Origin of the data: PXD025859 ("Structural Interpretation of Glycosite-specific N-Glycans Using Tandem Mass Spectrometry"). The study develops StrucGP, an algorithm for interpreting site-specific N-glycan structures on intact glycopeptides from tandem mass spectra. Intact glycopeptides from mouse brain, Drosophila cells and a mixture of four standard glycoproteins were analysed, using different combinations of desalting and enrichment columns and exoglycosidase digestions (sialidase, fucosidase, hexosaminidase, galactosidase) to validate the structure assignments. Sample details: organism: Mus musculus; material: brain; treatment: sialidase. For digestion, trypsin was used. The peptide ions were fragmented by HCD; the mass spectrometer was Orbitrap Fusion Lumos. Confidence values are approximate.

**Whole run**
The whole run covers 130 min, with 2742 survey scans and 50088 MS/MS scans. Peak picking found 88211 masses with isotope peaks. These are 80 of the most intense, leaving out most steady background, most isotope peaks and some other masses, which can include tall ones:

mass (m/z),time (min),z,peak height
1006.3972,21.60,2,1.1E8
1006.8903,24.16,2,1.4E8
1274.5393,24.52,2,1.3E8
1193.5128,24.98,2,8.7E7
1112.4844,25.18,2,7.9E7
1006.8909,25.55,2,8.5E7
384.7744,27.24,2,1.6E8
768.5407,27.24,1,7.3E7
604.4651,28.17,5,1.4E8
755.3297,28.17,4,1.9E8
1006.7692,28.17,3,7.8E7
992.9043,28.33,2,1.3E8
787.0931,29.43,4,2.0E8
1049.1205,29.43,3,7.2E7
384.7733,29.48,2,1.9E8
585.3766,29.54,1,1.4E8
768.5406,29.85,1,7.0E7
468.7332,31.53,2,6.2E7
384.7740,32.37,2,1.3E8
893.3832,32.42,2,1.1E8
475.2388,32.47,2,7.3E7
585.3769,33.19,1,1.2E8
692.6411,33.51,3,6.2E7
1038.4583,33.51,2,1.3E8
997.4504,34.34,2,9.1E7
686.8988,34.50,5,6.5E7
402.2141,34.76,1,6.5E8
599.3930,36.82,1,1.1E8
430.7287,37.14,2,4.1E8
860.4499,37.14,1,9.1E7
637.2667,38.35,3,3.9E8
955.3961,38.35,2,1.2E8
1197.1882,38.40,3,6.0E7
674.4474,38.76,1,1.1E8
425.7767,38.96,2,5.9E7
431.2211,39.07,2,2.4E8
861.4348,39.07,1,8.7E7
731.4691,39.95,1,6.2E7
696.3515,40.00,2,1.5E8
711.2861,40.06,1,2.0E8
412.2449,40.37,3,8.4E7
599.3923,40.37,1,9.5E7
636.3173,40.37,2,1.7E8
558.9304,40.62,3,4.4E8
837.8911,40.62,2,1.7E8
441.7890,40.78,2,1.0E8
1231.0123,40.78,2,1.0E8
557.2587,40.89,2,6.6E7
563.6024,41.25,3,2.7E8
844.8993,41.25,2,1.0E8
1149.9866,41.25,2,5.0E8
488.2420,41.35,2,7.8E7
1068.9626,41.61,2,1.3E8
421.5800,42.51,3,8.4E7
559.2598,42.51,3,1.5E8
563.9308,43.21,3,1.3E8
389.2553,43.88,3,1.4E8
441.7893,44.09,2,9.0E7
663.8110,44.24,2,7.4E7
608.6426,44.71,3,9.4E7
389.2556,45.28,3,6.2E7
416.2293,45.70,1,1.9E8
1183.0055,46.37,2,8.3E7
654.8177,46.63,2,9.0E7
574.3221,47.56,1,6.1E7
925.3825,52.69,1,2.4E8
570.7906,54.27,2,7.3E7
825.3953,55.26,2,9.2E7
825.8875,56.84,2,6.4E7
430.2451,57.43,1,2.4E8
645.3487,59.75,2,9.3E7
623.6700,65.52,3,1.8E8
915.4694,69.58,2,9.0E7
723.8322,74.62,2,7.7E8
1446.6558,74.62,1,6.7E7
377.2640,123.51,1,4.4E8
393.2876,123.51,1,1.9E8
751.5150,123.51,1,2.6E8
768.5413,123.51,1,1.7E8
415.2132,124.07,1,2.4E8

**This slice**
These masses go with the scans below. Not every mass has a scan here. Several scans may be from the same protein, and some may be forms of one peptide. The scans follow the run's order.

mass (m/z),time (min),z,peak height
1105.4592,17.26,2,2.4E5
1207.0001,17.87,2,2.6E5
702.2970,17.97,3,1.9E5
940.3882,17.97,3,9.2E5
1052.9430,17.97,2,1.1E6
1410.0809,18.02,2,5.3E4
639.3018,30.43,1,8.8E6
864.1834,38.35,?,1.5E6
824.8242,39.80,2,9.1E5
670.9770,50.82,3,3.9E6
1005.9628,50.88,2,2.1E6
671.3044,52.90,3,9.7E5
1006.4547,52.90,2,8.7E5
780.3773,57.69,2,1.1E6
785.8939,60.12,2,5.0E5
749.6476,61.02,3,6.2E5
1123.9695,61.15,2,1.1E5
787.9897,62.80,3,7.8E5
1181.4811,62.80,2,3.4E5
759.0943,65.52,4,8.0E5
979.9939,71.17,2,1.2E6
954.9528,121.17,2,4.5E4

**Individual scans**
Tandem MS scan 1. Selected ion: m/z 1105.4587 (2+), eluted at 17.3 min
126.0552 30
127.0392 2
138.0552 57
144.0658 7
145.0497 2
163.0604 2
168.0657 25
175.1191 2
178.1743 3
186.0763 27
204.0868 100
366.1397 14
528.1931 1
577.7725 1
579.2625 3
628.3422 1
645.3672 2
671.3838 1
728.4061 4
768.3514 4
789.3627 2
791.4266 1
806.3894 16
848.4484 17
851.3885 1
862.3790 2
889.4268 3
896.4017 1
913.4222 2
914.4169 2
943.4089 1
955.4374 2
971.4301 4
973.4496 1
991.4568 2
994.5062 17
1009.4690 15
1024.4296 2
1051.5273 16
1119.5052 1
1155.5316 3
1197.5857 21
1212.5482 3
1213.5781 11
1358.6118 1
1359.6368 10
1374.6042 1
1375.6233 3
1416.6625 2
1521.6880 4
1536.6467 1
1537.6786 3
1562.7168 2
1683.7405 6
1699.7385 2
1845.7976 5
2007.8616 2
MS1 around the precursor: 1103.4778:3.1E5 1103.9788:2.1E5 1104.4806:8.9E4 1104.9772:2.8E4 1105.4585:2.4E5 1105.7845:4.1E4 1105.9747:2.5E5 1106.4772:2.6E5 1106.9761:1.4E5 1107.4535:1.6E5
Shortlist: unassigned

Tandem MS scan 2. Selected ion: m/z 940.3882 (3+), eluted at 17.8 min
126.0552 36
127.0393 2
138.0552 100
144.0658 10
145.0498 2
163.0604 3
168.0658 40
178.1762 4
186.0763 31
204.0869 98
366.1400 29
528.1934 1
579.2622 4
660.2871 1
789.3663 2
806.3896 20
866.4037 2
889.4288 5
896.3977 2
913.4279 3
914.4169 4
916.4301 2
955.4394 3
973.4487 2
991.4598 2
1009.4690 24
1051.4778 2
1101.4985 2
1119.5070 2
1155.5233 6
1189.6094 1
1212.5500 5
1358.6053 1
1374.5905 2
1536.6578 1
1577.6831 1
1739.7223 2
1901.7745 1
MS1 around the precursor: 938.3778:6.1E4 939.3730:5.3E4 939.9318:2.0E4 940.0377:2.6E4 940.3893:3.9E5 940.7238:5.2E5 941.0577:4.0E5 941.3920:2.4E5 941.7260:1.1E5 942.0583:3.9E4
Shortlist:
* N(+2012.75)ISSEEK 90%
Fragment ions: 138.0552 ox HexNAc fragment, 144.0658 ox HexNAc fragment, 168.0658 ox HexNAc-2H2O, 186.0763 ox HexNAc-H2O, 204.0869 ox HexNAc, 366.1400 ox HexHexNAc, 528.1934 ox Hex2HexNAc, 579.2622 y5, 660.2871 b6, 806.3896 Y0, 1009.4690 Y1, 1155.5233 Y1+Fuc, 1212.5500 Y2, 1358.6053 Y2+Fuc, 1374.5905 Y3, 1536.6578 Y4

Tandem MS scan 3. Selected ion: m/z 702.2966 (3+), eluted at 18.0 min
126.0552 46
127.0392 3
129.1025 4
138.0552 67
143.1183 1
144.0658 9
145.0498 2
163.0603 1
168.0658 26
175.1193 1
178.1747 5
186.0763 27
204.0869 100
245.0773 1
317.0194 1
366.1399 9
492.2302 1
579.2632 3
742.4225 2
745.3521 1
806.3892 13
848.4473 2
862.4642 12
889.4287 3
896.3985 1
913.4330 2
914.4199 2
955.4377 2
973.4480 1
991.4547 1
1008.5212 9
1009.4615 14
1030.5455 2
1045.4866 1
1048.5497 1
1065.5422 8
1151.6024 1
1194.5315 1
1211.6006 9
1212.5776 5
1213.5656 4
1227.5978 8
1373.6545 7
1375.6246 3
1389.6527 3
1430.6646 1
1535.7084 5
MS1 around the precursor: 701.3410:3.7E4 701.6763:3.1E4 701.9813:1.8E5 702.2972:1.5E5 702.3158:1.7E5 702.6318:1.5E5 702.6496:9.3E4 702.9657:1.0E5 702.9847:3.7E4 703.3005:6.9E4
Shortlist:
* N(+1298.48)ISSEEK 90%
Fragment ions: 129.1025 y1-H2O, 138.0552 ox HexNAc fragment, 144.0658 ox HexNAc fragment, 168.0658 ox HexNAc-2H2O, 186.0763 ox HexNAc-H2O, 204.0869 ox HexNAc, 366.1399 ox HexHexNAc, 492.2302 y4, 579.2632 y5, 806.3892 Y0, 1009.4615 Y1

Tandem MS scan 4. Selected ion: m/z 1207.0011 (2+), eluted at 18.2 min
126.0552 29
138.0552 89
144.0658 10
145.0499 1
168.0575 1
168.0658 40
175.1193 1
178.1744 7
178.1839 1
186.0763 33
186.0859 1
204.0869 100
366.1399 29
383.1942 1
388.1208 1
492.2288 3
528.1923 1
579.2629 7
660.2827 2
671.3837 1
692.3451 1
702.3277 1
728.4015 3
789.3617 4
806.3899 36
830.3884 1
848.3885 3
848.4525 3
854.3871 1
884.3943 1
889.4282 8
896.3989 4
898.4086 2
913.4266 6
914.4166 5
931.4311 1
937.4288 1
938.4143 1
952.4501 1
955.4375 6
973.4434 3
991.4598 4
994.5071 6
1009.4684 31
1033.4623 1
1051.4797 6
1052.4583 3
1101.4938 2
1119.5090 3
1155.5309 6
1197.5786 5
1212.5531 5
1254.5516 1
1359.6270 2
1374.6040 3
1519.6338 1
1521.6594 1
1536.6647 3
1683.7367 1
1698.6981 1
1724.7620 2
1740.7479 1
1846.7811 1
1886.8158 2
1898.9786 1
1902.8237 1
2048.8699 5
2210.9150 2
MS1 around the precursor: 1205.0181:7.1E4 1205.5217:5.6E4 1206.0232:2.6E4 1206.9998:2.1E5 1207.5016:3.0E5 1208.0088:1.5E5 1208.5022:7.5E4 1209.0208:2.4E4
Shortlist:
* NISSEEK carrying about 1607 Da of N-glycan of unsettled composition 90%
Fragment ions: 138.0552 ox HexNAc fragment, 144.0658 ox HexNAc fragment, 168.0658 ox HexNAc-2H2O, 186.0763 ox HexNAc-H2O, 204.0869 ox HexNAc, 366.1399 ox HexHexNAc, 492.2288 y4, 528.1923 ox Hex2HexNAc, 579.2629 y5, 660.2827 b6, 692.3451 y6, 806.3899 Y0, 1009.4684 Y1, 1155.5309 Y1+Fuc, 1212.5531 Y2, 1374.6040 Y3, 1536.6647 Y4, 1698.6981 Y5

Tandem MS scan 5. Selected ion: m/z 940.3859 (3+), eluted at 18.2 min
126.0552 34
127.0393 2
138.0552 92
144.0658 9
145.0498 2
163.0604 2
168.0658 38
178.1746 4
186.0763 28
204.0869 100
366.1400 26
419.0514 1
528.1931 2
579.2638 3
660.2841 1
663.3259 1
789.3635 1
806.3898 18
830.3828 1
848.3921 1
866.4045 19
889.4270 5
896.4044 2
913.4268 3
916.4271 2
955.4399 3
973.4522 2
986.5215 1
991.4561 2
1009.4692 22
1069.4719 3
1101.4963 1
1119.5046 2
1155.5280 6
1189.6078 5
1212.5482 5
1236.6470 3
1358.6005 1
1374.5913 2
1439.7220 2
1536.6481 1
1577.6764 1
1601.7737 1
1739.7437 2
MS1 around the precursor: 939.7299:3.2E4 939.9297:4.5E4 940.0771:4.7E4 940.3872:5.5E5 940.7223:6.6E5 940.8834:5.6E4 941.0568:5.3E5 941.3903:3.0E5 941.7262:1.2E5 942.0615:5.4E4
Shortlist:
* N(+2012.75)ISSEEK 90%
Fragment ions: 138.0552 ox HexNAc fragment, 144.0658 ox HexNAc fragment, 168.0658 ox HexNAc-2H2O, 186.0763 ox HexNAc-H2O, 204.0869 ox HexNAc, 366.1400 ox HexHexNAc, 528.1931 ox Hex2HexNAc, 579.2638 y5, 660.2841 b6, 806.3898 Y0, 1009.4692 Y1, 1155.5280 Y1+Fuc, 1212.5482 Y2, 1358.6005 Y2+Fuc, 1374.5913 Y3, 1536.6481 Y4

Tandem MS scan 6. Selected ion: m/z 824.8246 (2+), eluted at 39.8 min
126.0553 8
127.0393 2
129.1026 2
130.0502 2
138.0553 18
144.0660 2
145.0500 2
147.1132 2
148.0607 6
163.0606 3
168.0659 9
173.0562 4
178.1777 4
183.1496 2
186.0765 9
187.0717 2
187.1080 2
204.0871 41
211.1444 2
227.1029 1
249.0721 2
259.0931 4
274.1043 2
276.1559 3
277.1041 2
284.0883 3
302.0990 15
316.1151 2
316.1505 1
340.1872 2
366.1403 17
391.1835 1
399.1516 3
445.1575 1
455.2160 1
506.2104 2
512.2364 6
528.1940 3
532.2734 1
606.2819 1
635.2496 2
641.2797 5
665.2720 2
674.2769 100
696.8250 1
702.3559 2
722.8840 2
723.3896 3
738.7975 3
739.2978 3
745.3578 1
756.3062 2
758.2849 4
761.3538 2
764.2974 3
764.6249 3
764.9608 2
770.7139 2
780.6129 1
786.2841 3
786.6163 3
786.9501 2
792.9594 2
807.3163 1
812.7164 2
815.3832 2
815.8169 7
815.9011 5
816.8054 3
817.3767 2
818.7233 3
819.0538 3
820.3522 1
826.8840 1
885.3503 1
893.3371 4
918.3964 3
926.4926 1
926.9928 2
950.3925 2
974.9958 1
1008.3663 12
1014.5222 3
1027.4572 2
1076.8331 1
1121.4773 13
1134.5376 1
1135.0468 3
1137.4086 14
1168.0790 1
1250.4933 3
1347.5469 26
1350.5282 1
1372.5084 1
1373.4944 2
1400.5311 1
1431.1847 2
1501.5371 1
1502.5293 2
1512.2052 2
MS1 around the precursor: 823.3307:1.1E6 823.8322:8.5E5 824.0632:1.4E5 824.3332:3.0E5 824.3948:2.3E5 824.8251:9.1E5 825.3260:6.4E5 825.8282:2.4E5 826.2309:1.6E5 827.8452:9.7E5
Shortlist:
* DGEPIEN(+0.98)EEEDDEK 99%
Fragment ions: 129.1026 y1-H2O, 147.1132 y1, 173.0562 b2, 183.1496 internal-PI-CO, 187.0717 internal-GE, 211.1444 internal-PI, 227.1029 internal-EP, 259.0931 internal-EE, 274.1043 a3, 276.1559 y2, 284.0883 b3-H2O, 302.0990 b3, 340.1872 internal-EPI, 391.1835 y3, 399.1516 b4, 455.2160 internal-PIEN(+0.98), 506.2104 y4, 512.2364 b5, 635.2496 y5, 641.2797 b6, 665.2720 y11-H2O(2+), 674.2769 y11(2+), 738.7975 y12(2+), 739.2978 y12(2+) isotope, 756.3062 b7, 764.2974 y6, 815.8169 precursor-H2O(2+), 885.3503 b8, 893.3371 y7, 1008.3663 y8, 1137.4086 y9, 1250.4933 y10, 1347.5469 y11, 1373.4944 b12, 1502.5293 b13

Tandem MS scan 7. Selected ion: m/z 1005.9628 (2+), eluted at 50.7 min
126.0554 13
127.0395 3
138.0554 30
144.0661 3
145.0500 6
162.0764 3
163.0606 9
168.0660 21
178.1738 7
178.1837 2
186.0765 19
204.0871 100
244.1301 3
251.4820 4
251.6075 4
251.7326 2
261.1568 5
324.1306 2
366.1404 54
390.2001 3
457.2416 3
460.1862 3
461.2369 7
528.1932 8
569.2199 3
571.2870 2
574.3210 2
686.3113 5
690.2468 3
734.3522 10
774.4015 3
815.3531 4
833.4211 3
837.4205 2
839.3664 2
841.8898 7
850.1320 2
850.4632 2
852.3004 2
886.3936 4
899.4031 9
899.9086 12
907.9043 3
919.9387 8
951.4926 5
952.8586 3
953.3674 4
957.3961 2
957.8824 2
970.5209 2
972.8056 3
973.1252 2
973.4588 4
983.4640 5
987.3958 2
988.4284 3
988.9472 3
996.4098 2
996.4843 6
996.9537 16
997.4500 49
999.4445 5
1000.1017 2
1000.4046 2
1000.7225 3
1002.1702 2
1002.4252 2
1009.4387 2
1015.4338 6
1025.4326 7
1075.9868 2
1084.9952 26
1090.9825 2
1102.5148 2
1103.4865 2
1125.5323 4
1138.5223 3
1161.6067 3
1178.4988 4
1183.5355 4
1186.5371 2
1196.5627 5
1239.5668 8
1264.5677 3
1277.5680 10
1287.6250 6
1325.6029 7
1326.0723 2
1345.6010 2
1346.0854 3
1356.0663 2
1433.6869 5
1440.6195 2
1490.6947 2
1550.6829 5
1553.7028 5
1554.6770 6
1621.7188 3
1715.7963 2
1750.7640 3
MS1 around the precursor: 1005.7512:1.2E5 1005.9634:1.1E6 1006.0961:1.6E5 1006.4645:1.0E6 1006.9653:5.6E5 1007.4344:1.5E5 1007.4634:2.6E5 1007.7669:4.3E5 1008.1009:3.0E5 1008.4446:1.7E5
Shortlist:
* NVDKNDEAEYVC(+57.02)IAENK 99%
Fragment ions: 244.1301 y2-NH3, 261.1568 y2, 390.2001 y3, 457.2416 b4, 461.2369 y4, 571.2870 b5, 574.3210 y5, 686.3113 b6, 734.3522 y6, 815.3531 b7, 833.4211 y7, 841.8898 y14(2+), 886.3936 b8, 899.4031 y15(2+), 899.9086 y15(2+) isotope, 996.4843 y8, 996.9537 precursor-H2O(2+), 997.4500 precursor-NH3(2+), 1015.4338 b9, 1125.5323 y9, 1178.4988 b10, 1196.5627 y10, 1277.5680 b11, 1325.6029 y11, 1550.6829 b13, 1554.6770 y13, 1621.7188 b14, 1750.7640 b15

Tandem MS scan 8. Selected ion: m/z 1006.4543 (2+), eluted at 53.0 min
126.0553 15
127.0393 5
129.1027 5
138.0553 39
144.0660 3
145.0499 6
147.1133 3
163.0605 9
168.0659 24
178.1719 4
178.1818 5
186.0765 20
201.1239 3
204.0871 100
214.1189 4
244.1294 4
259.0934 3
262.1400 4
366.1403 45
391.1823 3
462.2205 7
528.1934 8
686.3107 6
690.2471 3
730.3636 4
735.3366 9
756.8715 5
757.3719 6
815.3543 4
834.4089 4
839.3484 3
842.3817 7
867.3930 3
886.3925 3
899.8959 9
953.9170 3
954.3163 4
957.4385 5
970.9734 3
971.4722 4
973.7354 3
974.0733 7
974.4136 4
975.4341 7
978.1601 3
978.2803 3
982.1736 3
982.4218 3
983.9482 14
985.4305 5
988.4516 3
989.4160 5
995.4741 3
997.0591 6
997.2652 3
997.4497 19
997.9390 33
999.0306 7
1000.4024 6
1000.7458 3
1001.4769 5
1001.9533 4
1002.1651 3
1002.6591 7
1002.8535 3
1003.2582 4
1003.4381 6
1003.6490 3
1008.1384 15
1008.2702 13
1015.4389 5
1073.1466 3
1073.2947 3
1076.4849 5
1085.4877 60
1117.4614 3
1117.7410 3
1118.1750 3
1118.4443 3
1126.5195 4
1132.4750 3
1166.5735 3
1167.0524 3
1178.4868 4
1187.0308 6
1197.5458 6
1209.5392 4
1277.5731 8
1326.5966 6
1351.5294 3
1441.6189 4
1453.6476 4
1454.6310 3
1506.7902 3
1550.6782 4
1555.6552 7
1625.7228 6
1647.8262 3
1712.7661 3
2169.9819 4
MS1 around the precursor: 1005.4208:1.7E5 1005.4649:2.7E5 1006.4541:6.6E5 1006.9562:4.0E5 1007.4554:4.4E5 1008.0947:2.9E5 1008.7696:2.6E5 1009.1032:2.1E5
Compared with scan 7, the neutral mass is about 0.98 Da heavier. Shared peaks include scan 7's b6, b7, b8, b9, b10, b11 and b13. Moved by the same mass: scan 7's y2 to 262.1400, y3 to 391.1823, y4 to 462.2205, y6 to 735.3366, y7 to 834.4089.
Shortlist:
* NVDKNDEAEYVC(+57.02)IAEN(+0.98)K 99%
Fragment ions: 129.1027 y1-H2O, 147.1133 y1, 214.1189 b2, 244.1294 y2-H2O, 262.1400 y2, 391.1823 y3, 462.2205 y4, 686.3107 b6, 735.3366 y6, 815.3543 b7, 834.4089 y7, 842.3817 y14(2+), 886.3925 b8, 899.8959 y15(2+), 997.9390 precursor-NH3(2+), 1015.4389 b9, 1126.5195 y9, 1178.4868 b10, 1197.5458 y10, 1277.5731 b11, 1326.5966 y11, 1441.6189 y12, 1550.6782 b13, 1555.6552 y13

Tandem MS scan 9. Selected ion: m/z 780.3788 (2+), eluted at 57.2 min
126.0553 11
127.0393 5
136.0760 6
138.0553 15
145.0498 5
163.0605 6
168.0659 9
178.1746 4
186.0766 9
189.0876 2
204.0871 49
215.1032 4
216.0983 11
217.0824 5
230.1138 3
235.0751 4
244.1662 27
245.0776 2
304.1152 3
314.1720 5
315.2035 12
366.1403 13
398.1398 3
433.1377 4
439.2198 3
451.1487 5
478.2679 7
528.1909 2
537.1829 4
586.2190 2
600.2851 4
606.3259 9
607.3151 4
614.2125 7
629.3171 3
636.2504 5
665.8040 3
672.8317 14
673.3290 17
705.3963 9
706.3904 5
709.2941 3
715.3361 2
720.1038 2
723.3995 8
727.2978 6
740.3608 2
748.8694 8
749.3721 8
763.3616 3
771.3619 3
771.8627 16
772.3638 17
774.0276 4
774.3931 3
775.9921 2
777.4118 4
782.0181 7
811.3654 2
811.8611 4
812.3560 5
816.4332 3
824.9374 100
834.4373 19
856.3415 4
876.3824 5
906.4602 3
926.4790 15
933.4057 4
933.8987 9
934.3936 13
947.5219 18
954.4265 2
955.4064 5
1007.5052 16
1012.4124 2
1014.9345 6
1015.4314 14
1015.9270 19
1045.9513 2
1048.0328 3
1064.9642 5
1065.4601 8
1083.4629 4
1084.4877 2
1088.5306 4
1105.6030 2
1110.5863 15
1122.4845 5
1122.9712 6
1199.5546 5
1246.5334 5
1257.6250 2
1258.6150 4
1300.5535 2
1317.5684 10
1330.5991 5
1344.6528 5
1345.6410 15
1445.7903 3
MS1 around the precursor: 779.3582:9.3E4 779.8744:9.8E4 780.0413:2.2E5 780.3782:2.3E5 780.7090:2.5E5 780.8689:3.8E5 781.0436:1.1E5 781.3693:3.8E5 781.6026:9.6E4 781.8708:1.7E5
Shortlist:
* SQSM(+15.99)YLEVQYAPK 99%
Fragment ions: 136.0760 Imm-Y, 216.0983 b2, 244.1662 y2, 315.2035 y3, 398.1398 internal-SM(+15.99)Y, 433.1377 b4-NH3, 478.2679 y4, 606.3259 y5, 629.3171 y10(2+), 672.8317 y11(2+), 673.3290 y11(2+) isotope, 705.3963 y6, 709.2941 b6-NH3, 771.8627 precursor-NH3(2+), 772.3638 precursor-NH3(2+) isotope, 816.4332 y7-H2O, 834.4373 y7, 947.5219 y8, 954.4265 b8, 1065.4601 b9-NH3, 1110.5863 y9, 1257.6250 y10, 1344.6528 y11

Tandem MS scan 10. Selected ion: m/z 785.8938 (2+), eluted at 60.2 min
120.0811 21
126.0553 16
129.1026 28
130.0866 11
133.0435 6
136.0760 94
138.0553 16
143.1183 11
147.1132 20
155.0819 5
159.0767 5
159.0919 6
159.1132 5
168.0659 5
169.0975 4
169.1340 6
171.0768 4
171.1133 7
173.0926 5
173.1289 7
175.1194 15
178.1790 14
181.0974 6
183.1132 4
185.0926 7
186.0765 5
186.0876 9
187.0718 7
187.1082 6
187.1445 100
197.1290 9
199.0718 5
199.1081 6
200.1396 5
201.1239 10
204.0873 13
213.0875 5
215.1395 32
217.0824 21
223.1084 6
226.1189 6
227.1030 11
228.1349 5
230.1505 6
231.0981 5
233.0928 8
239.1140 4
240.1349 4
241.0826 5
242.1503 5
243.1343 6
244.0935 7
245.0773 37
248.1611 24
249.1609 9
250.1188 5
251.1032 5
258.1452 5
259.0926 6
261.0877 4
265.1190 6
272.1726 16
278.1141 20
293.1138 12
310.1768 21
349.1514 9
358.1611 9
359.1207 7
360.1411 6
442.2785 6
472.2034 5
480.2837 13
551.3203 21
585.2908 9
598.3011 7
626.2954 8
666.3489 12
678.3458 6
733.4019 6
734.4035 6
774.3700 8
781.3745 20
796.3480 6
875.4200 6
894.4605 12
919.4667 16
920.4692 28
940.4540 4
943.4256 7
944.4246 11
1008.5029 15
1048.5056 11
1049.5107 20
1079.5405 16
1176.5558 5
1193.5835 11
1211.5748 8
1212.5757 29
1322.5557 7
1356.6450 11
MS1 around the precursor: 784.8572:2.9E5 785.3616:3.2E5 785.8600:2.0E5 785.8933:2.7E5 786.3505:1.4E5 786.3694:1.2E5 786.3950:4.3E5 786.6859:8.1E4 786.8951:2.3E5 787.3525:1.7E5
Shortlist:
* TIYNANIDDAGIYK 99%
Fragment ions: 129.1026 y1-H2O, 130.0866 y1-NH3, 136.0760 Imm-Y, 147.1132 y1, 187.1445 a2, 197.1290 b2-H2O, 215.1395 b2, 242.1503 internal-AGI, 244.0935 internal-DAG, 310.1768 y2, 349.1514 internal-YNA, 359.1207 internal-DDAG, 480.2837 y4, 551.3203 y5, 666.3489 y6, 781.3745 y7, 894.4605 y8, 1008.5029 y9, 1079.5405 y10, 1176.5558 y11-NH3, 1193.5835 y11, 1356.6450 y12

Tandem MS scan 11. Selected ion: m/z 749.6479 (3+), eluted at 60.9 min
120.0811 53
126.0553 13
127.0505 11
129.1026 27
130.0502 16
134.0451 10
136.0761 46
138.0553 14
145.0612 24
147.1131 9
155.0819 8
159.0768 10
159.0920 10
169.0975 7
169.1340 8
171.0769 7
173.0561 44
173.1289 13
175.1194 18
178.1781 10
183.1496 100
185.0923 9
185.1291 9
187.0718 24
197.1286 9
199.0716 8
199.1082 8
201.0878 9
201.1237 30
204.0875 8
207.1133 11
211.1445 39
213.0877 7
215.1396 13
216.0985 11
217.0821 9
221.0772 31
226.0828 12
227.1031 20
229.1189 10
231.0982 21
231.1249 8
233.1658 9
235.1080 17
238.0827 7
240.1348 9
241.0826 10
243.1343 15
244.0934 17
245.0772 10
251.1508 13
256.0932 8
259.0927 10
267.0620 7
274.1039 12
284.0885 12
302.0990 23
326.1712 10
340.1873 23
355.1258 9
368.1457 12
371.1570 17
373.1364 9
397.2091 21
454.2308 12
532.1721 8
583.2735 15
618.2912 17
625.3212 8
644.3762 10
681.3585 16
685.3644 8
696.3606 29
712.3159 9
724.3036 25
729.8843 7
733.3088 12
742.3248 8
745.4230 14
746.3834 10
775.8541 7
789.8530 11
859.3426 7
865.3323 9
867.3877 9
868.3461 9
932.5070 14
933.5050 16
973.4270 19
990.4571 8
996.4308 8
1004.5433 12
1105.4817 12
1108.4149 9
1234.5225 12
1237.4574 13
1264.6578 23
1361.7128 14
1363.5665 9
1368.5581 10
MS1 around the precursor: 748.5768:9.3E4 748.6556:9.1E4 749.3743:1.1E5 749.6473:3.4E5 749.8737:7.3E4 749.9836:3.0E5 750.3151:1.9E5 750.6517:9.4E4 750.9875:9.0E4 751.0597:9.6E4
Against scan 6, the neutral mass is about 598.29 Da heavier. The peaks in common include that scan's b2 and b3. Moved by the same mass, divided by the ion's charge: scan 6's y11(2+) to 973.4270 (y16(2+) here).
Shortlist:
* DGEPIENEEEDDEKHIFSD 99%
Fragment ions: 120.0811 Imm-F, 134.0451 y1, 145.0612 a2, 173.0561 b2, 221.0772 y2, 274.1039 a3, 284.0885 b3-H2O, 302.0990 b3, 340.1873 internal-EPI, 355.1258 internal-ENE-H2O, 368.1457 y3, 373.1364 internal-ENE, 397.2091 internal-GEPI, 454.2308 internal-PIEN, 583.2735 internal-PIENE, 618.2912 y5, 712.3159 internal-PIENEE, 746.3834 y6, 859.3426 y14-H2O(2+), 868.3461 y14(2+), 973.4270 y16(2+), 990.4571 y8, 1105.4817 y9, 1234.5225 y10, 1363.5665 y11

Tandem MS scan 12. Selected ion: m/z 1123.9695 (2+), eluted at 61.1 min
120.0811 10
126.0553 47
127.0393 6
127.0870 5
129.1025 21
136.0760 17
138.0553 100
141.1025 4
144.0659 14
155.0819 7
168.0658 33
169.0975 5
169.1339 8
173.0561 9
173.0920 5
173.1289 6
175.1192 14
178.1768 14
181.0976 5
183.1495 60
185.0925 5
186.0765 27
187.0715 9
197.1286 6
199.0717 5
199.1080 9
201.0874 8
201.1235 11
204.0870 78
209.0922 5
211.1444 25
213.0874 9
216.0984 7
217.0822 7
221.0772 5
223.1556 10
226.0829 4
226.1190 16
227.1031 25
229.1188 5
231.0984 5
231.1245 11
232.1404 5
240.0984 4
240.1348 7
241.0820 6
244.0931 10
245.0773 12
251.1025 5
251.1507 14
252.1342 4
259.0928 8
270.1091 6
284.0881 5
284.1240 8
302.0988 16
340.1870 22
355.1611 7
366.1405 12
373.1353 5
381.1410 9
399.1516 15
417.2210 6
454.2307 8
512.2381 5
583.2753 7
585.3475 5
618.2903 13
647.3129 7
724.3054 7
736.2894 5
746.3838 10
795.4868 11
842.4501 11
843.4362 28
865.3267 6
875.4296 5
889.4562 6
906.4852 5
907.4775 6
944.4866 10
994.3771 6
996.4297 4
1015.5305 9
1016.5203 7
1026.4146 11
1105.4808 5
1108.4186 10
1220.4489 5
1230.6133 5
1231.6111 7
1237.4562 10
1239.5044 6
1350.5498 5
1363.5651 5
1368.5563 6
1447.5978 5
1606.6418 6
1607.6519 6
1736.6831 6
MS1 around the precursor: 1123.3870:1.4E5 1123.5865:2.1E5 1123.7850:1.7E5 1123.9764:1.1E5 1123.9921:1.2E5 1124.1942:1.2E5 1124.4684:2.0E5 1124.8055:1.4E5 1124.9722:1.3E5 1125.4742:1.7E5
The same neutral mass as scan 11, at another charge and at about the same time. Recurring here: scan 11's b2, b3, y2, y5, y6, y9 and y11.
Shortlist:
* DGEPIENEEEDDEKHIFSD 90%
Fragment ions: 120.0811 Imm-F, 173.0561 b2, 221.0772 y2, 284.0881 b3-H2O, 302.0988 b3, 381.1410 b4-H2O, 399.1516 b4, 512.2381 b5, 618.2903 y5, 746.3838 y6, 875.4296 y7, 1105.4808 y9, 1363.5651 y11, 1606.6418 y13, 1607.6519 y13 isotope

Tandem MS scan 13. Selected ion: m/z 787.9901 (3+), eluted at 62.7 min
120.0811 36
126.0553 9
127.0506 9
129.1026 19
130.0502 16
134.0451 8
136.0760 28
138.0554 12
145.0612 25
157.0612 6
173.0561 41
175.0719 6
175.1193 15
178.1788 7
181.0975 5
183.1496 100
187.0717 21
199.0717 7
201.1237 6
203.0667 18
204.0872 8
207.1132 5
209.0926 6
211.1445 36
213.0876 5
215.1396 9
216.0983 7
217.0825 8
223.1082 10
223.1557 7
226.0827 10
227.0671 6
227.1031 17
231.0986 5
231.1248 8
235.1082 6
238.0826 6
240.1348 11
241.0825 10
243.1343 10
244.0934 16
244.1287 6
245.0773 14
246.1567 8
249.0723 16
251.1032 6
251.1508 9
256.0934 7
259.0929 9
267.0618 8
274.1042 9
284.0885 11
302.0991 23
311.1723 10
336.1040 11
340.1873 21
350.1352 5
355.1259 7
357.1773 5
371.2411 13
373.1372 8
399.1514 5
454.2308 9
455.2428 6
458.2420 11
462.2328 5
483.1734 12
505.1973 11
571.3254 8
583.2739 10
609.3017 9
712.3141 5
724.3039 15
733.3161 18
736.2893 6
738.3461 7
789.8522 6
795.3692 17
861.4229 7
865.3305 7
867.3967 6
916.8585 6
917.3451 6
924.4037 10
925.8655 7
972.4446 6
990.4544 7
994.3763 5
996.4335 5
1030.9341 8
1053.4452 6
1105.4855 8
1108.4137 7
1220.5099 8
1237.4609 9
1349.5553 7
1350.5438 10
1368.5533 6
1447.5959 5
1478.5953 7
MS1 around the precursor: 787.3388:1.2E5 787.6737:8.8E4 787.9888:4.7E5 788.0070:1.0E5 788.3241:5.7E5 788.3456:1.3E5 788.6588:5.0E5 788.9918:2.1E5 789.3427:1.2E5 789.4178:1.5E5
Compared with scan 12, this peptide measures about 115.02 Da heavier. Recurring here: scan 12's b2, b3 and b4. Shifted by that mass: that scan's y2 to 336.1040 (y3 here), y5 to 733.3161 (y6 here), y7 to 990.4544 (y8 here), y9 to 1220.5099 (y10 here), y11 to 1478.5953 (y12 here).
Shortlist:
* DGEPIENEEEDDEKHIFSDD 99%
Fragment ions: 120.0811 Imm-F, 134.0451 y1, 145.0612 a2, 173.0561 b2, 249.0723 y2, 274.1042 a3, 284.0885 b3-H2O, 302.0991 b3, 336.1040 y3, 340.1873 internal-EPI, 350.1352 internal-FSD, 355.1259 internal-ENE-H2O, 357.1773 internal-IEN, 373.1372 internal-ENE, 399.1514 b4, 454.2308 internal-PIEN, 483.1734 y4, 583.2739 internal-PIENE, 712.3141 internal-PIENEE, 733.3161 y6, 916.8585 y15-H2O(2+), 917.3451 y15-NH3(2+), 925.8655 y15(2+), 972.4446 y8-H2O, 990.4544 y8, 1030.9341 y17(2+), 1105.4855 y9, 1220.5099 y10, 1349.5553 y11, 1478.5953 y12

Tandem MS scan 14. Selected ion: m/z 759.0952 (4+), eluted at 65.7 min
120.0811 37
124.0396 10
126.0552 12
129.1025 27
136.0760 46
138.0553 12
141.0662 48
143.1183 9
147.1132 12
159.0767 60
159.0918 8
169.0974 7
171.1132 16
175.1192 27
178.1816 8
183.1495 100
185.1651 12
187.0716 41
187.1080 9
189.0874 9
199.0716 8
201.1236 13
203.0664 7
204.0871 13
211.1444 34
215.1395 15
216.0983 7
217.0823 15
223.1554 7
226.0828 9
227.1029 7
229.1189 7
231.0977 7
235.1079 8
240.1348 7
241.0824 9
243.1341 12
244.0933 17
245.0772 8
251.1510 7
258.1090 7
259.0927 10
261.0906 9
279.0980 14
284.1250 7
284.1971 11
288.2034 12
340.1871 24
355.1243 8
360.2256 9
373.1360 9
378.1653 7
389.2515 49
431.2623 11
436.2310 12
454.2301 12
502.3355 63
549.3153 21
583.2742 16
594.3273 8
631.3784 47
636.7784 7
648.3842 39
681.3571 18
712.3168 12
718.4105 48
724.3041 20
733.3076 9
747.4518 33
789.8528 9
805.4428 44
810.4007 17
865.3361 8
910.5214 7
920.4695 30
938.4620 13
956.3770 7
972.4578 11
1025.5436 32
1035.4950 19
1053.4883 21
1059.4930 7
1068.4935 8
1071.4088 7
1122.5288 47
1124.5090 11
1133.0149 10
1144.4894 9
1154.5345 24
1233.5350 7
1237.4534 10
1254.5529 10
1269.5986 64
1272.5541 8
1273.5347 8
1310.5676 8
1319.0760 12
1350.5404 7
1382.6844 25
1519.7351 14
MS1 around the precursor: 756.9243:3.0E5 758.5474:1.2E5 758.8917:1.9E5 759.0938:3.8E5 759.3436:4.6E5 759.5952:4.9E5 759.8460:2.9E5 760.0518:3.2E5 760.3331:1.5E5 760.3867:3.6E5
Shortlist:
* GEPIENEEEDDEKHIFSDDSSELTIR 99%
Fragment ions: 120.0811 Imm-F, 159.0767 a2, 175.1192 y1, 187.0716 b2, 284.1250 b3, 288.2034 y2, 340.1871 internal-EPI, 355.1243 internal-ENE-H2O, 373.1360 internal-ENE, 389.2515 y3, 454.2301 internal-PIEN, 502.3355 y4, 583.2742 internal-PIENE, 631.3784 y5, 712.3168 internal-PIENEE, 718.4105 y6, 805.4428 y7, 920.4695 y8, 1035.4950 y9, 1059.4930 y18-H2O(2+), 1068.4935 y18(2+), 1122.5288 y10, 1124.5090 y19-NH3(2+), 1133.0149 y19(2+), 1254.5529 y21(2+), 1269.5986 y11, 1310.5676 y22-NH3(2+), 1319.0760 y22(2+), 1382.6844 y12, 1519.7351 y13

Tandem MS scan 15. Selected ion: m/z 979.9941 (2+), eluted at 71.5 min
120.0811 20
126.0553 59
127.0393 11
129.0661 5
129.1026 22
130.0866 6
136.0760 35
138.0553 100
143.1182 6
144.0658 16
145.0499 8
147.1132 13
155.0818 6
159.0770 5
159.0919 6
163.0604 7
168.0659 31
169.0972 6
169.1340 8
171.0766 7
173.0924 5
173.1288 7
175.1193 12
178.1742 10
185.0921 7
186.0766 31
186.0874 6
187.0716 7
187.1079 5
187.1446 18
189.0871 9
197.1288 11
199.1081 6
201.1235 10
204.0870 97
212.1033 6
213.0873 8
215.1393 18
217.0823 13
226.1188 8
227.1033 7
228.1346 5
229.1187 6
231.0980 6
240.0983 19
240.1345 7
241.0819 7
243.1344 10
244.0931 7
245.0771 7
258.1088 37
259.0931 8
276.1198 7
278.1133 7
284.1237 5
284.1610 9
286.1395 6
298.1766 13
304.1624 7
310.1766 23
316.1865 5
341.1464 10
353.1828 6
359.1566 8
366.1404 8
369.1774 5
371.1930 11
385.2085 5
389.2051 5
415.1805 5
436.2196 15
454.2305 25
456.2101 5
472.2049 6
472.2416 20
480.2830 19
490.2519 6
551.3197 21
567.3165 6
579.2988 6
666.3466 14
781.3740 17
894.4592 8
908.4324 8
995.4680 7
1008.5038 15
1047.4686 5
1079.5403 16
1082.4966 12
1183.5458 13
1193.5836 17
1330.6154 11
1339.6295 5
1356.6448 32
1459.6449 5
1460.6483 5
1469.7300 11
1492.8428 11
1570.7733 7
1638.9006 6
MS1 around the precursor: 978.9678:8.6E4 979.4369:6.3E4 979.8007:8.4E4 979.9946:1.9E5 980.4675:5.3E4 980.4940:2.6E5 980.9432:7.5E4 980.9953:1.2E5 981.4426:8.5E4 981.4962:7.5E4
Relative to scan 10, the neutral mass is about 388.20 Da heavier. The peaks in common include that scan's y5, y6, y7, y8, y9, y10, y11 and y12.
Shortlist:
* SSTLTIYNANIDDAGIYK 98%
Fragment ions: 129.1026 y1-H2O, 130.0866 y1-NH3, 136.0760 Imm-Y, 147.1132 y1, 244.0931 internal-DAG, 258.1088 b3-H2O, 276.1198 b3, 298.1766 internal-TLT-H2O, 310.1766 y2, 316.1865 internal-TLT, 371.1930 b4-H2O, 389.2051 b4, 415.1805 internal-IDDA, 472.2416 b5-H2O, 480.2830 y4, 490.2519 b5, 551.3197 y5, 666.3466 y6, 781.3740 y7, 894.4592 y8, 1008.5038 y9, 1079.5403 y10, 1193.5836 y11, 1339.6295 y12-NH3, 1356.6448 y12, 1469.7300 y13, 1570.7733 y14

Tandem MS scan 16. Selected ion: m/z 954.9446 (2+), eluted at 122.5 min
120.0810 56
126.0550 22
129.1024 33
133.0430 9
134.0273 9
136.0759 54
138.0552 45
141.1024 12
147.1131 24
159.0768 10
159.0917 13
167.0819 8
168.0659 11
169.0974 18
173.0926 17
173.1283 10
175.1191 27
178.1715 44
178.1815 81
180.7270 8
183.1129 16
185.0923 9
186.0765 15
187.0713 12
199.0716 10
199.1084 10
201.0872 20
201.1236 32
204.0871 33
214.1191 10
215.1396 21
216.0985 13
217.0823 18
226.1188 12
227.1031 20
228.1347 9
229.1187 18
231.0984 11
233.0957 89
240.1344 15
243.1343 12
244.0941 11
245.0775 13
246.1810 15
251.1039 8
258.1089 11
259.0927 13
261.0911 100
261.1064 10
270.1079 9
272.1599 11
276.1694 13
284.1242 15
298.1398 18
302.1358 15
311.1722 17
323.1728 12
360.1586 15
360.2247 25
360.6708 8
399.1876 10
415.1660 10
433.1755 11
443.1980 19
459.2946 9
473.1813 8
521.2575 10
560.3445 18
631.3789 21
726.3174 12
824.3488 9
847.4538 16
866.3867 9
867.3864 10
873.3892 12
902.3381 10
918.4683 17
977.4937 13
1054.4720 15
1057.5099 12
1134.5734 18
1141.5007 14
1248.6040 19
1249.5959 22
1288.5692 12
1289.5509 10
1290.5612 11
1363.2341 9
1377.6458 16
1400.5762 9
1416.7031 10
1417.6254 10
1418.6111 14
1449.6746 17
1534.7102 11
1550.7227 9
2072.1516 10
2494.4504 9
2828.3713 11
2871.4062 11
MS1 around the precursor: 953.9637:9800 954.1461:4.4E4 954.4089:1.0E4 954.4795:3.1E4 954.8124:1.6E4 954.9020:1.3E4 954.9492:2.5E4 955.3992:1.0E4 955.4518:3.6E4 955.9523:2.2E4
Shortlist:
* C(+57.02)VVTAEDGTESEATVNVK 75%
* C(+57.02)VVTAEDGTQ(+0.98)SEATVNVK 10%
* another sequence or form 15%
The fragments do not clearly separate these candidates.
Fragment ions under the best match: 129.1024 y1-H2O, 133.0430 a1, 147.1131 y1, 246.1810 y2, 360.2247 y3, 459.2946 y4, 560.3445 y5, 631.3789 y6, 847.4538 y8, 1134.5734 y11, 1249.5959 y12, 1449.6746 y14, 1550.7227 y15

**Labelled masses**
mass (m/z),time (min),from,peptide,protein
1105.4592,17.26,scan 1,unlabelled,-
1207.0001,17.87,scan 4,"NISSEEK, glycosylated (about 1607 Da of glycan, composition uncertain)",Ncam1
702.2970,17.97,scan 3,N(+1298.48)ISSEEK,Ncam1
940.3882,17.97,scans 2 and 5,N(+2012.75)ISSEEK,Ncam1
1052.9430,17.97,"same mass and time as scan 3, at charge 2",N(+1298.48)ISSEEK,Ncam1
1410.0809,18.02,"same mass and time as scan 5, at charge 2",N(+2012.75)ISSEEK,Ncam1
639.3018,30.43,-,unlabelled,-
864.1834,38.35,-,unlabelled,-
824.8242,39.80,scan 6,DGEPIEN(+0.98)EEEDDEK,Ncam1
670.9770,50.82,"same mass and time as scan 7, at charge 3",NVDKNDEAEYVC(+57.02)IAENK,Ncam1
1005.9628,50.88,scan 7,NVDKNDEAEYVC(+57.02)IAENK,Ncam1
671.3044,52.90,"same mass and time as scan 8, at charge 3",NVDKNDEAEYVC(+57.02)IAEN(+0.98)K,Ncam1
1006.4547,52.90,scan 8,NVDKNDEAEYVC(+57.02)IAEN(+0.98)K,Ncam1
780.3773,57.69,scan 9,SQSM(+15.99)YLEVQYAPK,a variant or close relative of Ncam1
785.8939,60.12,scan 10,TIYNANIDDAGIYK,Ncam1
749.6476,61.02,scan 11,DGEPIENEEEDDEKHIFSD,Ncam1
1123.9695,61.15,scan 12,DGEPIENEEEDDEKHIFSD,Ncam1
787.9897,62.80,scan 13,DGEPIENEEEDDEKHIFSDD,Ncam1
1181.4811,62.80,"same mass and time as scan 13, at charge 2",DGEPIENEEEDDEKHIFSDD,Ncam1
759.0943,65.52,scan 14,GEPIENEEEDDEKHIFSDDSSELTIR,Ncam1
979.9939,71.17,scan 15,SSTLTIYNANIDDAGIYK,Ncam1
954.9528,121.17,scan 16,C(+57.02)VVTAEDGTESEATVNVK (uncertain),"NCAM1, if the peptide is right"

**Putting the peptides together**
- Scans 2, 3, 4, 5, 6, 7, 8, 9, 10, 11, 12, 13, 14 and 15: 9 peptides of Neural cell adhesion molecule 1 (Ncam1, P13595) or of its close relatives.